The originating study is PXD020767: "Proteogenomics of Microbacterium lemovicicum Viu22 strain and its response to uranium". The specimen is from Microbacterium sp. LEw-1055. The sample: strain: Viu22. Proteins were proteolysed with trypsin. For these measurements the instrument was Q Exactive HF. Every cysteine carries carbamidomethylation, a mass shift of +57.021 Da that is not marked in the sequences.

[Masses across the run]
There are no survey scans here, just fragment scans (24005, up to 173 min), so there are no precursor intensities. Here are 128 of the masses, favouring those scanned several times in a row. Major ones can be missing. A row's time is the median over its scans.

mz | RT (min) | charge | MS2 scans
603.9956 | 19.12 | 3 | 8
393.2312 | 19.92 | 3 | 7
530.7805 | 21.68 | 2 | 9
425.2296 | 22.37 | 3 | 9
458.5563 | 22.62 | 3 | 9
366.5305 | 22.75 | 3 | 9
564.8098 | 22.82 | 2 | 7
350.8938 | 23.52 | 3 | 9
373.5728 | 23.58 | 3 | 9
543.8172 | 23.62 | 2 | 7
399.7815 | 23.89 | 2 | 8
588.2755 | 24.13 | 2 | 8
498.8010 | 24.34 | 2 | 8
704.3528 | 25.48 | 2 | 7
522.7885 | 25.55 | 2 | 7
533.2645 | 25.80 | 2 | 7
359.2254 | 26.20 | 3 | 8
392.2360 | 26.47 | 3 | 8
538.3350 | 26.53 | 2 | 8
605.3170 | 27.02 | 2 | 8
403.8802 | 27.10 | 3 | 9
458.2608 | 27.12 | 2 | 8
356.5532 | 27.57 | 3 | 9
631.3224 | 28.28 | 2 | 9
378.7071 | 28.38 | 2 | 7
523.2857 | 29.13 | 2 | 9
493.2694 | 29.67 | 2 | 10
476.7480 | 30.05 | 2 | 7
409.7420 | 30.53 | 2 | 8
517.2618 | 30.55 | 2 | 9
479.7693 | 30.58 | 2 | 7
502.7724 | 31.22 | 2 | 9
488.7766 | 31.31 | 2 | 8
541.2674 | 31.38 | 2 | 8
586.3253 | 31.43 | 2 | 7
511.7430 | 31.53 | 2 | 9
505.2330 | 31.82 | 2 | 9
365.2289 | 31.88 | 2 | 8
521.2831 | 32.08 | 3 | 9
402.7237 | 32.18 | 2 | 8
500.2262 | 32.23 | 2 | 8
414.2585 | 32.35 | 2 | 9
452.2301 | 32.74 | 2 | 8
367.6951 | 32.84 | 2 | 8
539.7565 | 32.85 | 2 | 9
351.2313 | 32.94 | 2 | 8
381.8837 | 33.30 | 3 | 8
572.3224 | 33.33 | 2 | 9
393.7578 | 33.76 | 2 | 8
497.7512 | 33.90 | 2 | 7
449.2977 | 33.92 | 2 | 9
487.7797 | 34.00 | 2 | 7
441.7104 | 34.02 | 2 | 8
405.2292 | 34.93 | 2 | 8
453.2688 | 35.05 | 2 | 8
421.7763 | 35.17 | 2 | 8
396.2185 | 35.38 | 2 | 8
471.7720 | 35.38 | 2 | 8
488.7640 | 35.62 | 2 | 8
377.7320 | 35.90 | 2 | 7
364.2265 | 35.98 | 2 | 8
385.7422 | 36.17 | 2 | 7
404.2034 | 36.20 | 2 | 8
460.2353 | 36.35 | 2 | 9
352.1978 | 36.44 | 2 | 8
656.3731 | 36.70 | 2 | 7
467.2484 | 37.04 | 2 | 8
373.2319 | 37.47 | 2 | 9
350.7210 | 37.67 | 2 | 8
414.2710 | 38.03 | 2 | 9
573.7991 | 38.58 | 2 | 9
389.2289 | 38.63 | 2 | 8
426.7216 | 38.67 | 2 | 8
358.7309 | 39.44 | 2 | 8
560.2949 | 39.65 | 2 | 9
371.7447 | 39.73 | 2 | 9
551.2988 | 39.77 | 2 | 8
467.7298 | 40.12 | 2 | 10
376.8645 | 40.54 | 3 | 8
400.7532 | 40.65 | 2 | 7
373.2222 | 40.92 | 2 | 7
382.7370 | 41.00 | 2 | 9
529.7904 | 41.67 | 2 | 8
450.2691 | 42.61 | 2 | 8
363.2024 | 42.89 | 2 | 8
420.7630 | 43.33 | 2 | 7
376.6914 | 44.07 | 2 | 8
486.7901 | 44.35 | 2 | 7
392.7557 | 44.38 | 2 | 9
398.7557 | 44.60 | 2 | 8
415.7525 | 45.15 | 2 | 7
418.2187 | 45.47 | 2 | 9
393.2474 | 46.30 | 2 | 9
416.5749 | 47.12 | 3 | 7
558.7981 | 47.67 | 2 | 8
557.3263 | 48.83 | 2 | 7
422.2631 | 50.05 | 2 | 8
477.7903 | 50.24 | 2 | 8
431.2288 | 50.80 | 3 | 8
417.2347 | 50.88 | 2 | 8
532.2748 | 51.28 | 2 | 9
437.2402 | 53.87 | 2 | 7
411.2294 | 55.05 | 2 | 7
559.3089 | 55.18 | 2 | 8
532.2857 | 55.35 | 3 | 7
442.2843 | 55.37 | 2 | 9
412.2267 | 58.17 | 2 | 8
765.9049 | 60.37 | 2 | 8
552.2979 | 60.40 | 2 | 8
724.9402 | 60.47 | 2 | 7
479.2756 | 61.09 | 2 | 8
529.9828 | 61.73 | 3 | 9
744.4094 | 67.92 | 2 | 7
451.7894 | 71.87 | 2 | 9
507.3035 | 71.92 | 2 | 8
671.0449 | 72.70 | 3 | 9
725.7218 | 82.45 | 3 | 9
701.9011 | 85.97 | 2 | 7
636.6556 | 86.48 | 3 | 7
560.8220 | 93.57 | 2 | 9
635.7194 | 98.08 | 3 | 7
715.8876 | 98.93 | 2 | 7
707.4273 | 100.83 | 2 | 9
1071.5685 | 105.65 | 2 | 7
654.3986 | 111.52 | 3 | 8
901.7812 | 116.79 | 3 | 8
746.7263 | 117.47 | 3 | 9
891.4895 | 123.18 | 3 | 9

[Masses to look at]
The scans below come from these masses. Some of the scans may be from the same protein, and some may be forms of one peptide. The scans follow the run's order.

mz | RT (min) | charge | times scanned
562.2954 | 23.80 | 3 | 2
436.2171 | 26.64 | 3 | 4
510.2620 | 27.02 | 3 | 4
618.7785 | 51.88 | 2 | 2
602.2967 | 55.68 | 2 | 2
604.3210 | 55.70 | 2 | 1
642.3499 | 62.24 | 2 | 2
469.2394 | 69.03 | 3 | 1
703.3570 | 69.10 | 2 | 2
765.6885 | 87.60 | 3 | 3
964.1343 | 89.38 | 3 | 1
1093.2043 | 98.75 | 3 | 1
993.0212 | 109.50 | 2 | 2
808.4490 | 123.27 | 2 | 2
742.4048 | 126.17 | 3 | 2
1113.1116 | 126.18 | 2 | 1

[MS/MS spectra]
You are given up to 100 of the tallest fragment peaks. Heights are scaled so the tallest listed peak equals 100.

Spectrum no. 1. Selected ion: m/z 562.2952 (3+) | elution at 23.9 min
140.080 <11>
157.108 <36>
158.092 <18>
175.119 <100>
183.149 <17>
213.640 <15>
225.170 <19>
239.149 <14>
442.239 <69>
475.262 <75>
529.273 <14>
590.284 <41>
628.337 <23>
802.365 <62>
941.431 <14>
Leading candidate: RIGDSVVRPDDAQTR
Chance of being right: 0.99
Protein: Large ribosomal subunit protein uL30 (rpmD, A0A147F4V7, Microbacterium testaceum)
Explained peaks:
y1-H2O+ 157.11
y1-NH3+ 158.09
y1+ 175.12
b4+ 442.24
y4+ 475.26
b5+ 529.27
y5+ 590.28
b6+ 628.34
y7+ 802.37
y8-NH3+ 941.43

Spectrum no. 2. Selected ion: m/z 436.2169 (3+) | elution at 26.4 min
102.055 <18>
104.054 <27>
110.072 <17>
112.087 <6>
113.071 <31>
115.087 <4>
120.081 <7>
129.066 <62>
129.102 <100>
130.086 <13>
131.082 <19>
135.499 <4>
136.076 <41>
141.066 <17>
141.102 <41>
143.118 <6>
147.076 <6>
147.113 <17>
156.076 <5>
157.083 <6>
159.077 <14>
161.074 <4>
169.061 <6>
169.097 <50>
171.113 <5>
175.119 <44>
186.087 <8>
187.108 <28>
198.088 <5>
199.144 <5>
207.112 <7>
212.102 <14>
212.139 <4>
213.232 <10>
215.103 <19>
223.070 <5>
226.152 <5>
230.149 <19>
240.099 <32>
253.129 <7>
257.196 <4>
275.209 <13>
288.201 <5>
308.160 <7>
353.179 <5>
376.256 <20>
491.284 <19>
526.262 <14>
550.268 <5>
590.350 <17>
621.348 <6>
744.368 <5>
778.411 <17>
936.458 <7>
Leading candidate: no peptide assigned

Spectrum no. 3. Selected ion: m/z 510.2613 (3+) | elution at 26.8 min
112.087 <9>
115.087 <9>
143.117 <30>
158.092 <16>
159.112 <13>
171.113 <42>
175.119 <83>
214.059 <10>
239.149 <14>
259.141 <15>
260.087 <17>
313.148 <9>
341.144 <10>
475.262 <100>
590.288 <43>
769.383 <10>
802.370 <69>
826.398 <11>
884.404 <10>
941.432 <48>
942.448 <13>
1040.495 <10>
Relative to scan 1, this peptide measures about 156.10 Da lighter. Recurring here: that scan's y1+, y4+, y5+ and y7+.
Leading candidate: IGDSVVRPDDAQTR
Chance of being right: 0.90
Protein: Large ribosomal subunit protein uL30 (rpmD, A0A147F4V7, Microbacterium testaceum)
Explained peaks:
Imm-R-NH3 112.09
a2+ 143.12
y1-NH3+ 158.09
b2+ 171.11
y1+ 175.12
y2-NH3+ 259.14
int GDS 260.09
y4+ 475.26
y5+ 590.29
y7+ 802.37

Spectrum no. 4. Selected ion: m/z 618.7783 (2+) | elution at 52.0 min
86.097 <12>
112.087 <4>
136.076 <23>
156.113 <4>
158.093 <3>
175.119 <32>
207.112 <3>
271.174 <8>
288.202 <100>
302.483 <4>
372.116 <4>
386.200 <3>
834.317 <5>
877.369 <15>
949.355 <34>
Leading candidate: YADYVAEDIR and a sodium ion in place of a proton (+21.982 Da), position not fixed by the fragments
Chance of being right: 0.40
Explained peaks:
Imm-L/I 86.10
Imm-R-NH3 112.09
Imm-Y 136.08
y1-NH3+ 158.09
y1+ 175.12
a2+ 207.11
y2-NH3+ 271.17
y2+ 288.20
b3+ 372.12
y3-NH3+ 386.20
b8+ 949.36

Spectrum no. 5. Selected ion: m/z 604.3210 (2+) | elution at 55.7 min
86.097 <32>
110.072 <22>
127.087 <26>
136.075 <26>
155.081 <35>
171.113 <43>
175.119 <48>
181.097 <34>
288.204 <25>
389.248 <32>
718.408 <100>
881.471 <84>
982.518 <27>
Leading candidate: AGPTYTIDTLR
Chance of being right: 0.99
Protein: Probable nicotinate-nucleotide adenylyltransferase (nadD, A0A4Y3QNK2, Microbacterium testaceum)
Explained peaks:
Imm-L/I 86.10
int GP-CO 127.09
Imm-Y 136.08
int GP 155.08
y1+ 175.12
y2+ 288.20
y3+ 389.25
y6+ 718.41
y7+ 881.47
y8+ 982.52

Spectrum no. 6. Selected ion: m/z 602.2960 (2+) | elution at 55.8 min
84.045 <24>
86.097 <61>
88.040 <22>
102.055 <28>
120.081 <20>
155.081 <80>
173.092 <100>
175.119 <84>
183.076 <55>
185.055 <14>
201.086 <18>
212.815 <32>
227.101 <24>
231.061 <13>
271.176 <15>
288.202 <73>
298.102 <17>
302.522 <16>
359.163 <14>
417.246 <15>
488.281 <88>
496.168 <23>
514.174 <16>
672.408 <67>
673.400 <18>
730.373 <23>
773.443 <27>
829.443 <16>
Leading candidate: EADDTALAELR
Chance of being right: 0.99
Explained peaks:
Imm-E-H2O 84.05
Imm-L/I 86.10
Imm-D 88.04
a1+ 102.06
a2+ 173.09
y1+ 175.12
b2-H2O+ 183.08
b2+ 201.09
int DD 231.06
y2-NH3+ 271.18
y2+ 288.20
b3-H2O+ 298.10
y3+ 417.25
y4+ 488.28
b5-H2O+ 514.17
y6+ 672.41
y7+ 773.44

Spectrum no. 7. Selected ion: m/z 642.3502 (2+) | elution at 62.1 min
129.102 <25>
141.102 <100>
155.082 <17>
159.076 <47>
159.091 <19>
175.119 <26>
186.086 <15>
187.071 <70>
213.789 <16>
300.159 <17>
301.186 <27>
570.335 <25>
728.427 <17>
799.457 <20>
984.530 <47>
Leading candidate: DALANASALGVGPK
Chance of being right: 0.90
Explained peaks:
y1-H2O+ 129.10
int GP 155.08
a2+ 159.08
int AN 186.09
b2+ 187.07
b3+ 300.16
y3+ 301.19
y8+ 728.43
y9+ 799.46
y11+ 984.53

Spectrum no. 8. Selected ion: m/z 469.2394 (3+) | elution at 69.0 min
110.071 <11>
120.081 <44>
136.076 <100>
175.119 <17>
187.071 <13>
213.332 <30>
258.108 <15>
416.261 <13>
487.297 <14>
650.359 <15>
Leading candidate: ADAIAQDAYAAIGR
Chance of being right: 0.90
Explained peaks:
Imm-Y 136.08
y1+ 175.12
b2+ 187.07
b3+ 258.11
y4+ 416.26
y5+ 487.30
y6+ 650.36

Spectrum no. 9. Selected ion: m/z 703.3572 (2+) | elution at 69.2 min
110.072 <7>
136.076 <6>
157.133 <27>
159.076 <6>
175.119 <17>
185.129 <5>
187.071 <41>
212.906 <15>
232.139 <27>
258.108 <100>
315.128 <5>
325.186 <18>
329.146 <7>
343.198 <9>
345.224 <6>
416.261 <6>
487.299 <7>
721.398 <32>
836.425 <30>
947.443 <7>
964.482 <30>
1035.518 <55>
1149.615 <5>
The same neutral mass as scan 8, in a different charge state and at about the same time. The peaks in common include scan 8's b2+, b3+, y1+, y4+ and y5+.
Leading candidate: ADAIAQDAYAAIGR
Chance of being right: 0.99
Explained peaks:
Imm-Y 136.08
int AI-CO 157.13
a2+ 159.08
y1+ 175.12
int AI 185.13
b2+ 187.07
y2+ 232.14
b3+ 258.11
int AQD 315.13
y3+ 345.22
y4+ 416.26
y5+ 487.30
y7+ 721.40
y8+ 836.43
y9+ 964.48
y10+ 1035.52

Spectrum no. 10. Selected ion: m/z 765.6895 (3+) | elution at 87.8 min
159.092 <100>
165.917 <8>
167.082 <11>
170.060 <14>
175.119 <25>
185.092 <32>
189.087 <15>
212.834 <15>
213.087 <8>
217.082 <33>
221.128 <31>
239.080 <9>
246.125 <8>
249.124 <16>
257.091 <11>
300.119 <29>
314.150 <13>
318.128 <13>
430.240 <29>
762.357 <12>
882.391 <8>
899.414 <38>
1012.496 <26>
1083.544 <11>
Leading candidate: WSETFPSFTEALHCATPGTR
Chance of being right: 0.90
Explained peaks:
Imm-W 159.09
int PS-H2O 167.08
y1+ 175.12
int PS 185.09
int SE-CO 189.09
int SE 217.08
int TF-CO 221.13
a2+ 246.13
int TF 249.12
int SET-H2O 300.12
int SET 318.13
y4+ 430.24
y7+ 762.36
y8-NH3+ 882.39
y8+ 899.41
y9+ 1012.50
y10+ 1083.54

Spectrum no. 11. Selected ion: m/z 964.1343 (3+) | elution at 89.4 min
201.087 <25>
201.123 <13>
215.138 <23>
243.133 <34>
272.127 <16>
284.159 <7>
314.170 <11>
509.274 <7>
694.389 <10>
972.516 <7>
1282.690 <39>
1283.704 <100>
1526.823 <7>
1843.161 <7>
Leading candidate: LEAEALAGSPYDHRDDIVEDLAATYR
Chance of being right: 0.60
Explained peaks:
a2+ 215.14
b2+ 243.13
int AEA 272.13
b3+ 314.17
y6+ 694.39

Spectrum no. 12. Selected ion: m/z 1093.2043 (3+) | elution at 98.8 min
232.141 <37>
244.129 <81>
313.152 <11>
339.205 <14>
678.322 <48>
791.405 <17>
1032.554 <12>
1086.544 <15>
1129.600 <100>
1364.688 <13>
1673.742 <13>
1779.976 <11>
Leading candidate: SGVIDAESGESVGRVDDLQSFPLQLGPYEGR
Chance of being right: 0.60
Explained peaks:
y2+ 232.14
b3+ 244.13
b4-H2O+ 339.21
y6+ 678.32
y7+ 791.41
y9+ 1032.55
y10+ 1129.60

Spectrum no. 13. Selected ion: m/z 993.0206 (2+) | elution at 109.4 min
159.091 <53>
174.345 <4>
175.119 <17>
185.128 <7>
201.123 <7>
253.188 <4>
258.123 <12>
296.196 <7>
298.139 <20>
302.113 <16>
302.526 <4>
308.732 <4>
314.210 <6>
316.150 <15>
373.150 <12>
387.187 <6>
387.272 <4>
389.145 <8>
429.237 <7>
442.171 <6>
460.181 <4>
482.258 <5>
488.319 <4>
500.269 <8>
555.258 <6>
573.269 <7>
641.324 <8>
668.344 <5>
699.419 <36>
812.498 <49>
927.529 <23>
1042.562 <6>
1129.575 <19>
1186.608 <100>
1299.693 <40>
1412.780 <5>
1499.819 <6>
Leading candidate: IAWDSLIGSDDLPNTIVR
Chance of being right: 0.99
Explained peaks:
Imm-W 159.09
y1+ 175.12
b2+ 185.13
int SL 201.12
int AW 258.12
int SLI-H2O 296.20
int DSL-H2O 298.14
int WD 302.11
int SLI 314.21
int DSL 316.15
int AWD 373.15
y3+ 387.27
int WDS 389.15
int DSLI 429.24
int AWDS 460.18
y4+ 488.32
b5-H2O+ 555.26
b5+ 573.27
b6-H2O+ 668.34
y6+ 699.42
y7+ 812.50
y8+ 927.53
y9+ 1042.56
y10+ 1129.58
y11+ 1186.61
y12+ 1299.69
y13+ 1412.78
y14+ 1499.82

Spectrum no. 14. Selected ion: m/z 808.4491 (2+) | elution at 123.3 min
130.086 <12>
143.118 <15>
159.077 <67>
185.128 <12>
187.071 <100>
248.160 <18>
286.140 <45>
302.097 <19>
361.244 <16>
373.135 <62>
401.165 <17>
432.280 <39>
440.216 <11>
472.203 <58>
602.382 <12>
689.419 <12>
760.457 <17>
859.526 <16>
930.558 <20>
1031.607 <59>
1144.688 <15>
Leading candidate: DAVDAITAVASAVALTK
Chance of being right: 0.99
Explained peaks:
y1-NH3+ 130.09
a2+ 159.08
int AI 185.13
b2+ 187.07
y2+ 248.16
b3+ 286.14
y3+ 361.24
b4+ 401.17
y4+ 432.28
b5+ 472.20
y6+ 602.38
y7+ 689.42
y8+ 760.46
y9+ 859.53
y10+ 930.56
y11+ 1031.61
y12+ 1144.69

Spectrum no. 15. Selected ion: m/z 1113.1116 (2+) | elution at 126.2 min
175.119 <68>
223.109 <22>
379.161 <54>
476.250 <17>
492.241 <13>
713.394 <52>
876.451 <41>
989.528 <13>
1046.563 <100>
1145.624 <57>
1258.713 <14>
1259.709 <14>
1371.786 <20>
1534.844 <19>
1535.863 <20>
Leading candidate: SYQIAQYLIVGLYPAALADR
Chance of being right: 0.90
Explained peaks:
y1+ 175.12
a2+ 223.11
b3+ 379.16
int YQIA 476.25
b4+ 492.24
y7+ 713.39
y8+ 876.45
y9+ 989.53
y10+ 1046.56
y11+ 1145.62
y12+ 1258.71
y12+ iso1 1259.71
y13+ 1371.79
y14+ 1534.84

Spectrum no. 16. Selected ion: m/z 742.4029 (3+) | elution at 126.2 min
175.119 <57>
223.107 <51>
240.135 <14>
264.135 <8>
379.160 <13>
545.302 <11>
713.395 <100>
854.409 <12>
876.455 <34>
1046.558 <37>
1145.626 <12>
Same neutral mass as scan 15, at another charge and at about the same time. The peaks in common include scan 15's b3+, y1+, y7+, y8+, y10+ and y11+.
Leading candidate: SYQIAQYLIVGLYPAALADR
Chance of being right: 0.90
Explained peaks:
y1+ 175.12
a2+ 223.11
int PAA 240.14
b3+ 379.16
y5+ 545.30
y7+ 713.40
b7+ 854.41
y8+ 876.46
y10+ 1046.56
y11+ 1145.63

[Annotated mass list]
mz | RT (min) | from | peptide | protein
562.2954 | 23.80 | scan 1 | RIGDSVVRPDDAQTR | rpmD
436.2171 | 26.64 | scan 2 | unknown | -
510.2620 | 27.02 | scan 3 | IGDSVVRPDDAQTR | rpmD
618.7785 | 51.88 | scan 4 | YADYVAEDIR with a sodium ion in place of a proton (+21.982 Da); the site is not settled (only a guess) | -
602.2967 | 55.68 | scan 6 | EADDTALAELR | -
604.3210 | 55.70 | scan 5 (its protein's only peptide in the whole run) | AGPTYTIDTLR | nadD (rests on one peptide)
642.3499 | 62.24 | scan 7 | DALANASALGVGPK | -
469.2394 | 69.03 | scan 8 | ADAIAQDAYAAIGR | -
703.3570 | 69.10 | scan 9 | ADAIAQDAYAAIGR | -
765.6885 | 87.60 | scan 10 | WSETFPSFTEALHCATPGTR | -
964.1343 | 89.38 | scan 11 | LEAEALAGSPYDHRDDIVEDLAATYR (uncertain) | -
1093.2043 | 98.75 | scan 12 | SGVIDAESGESVGRVDDLQSFPLQLGPYEGR (uncertain) | -
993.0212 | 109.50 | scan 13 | IAWDSLIGSDDLPNTIVR | -
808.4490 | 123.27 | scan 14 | DAVDAITAVASAVALTK | -
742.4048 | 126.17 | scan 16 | SYQIAQYLIVGLYPAALADR | -
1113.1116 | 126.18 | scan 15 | SYQIAQYLIVGLYPAALADR | -

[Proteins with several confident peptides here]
- Scans 1 and 3: 2 peptides of Large ribosomal subunit protein uL30 (rpmD, A0A147F4V7, Microbacterium testaceum). These scans cover residues 31-45 of its 61 residues.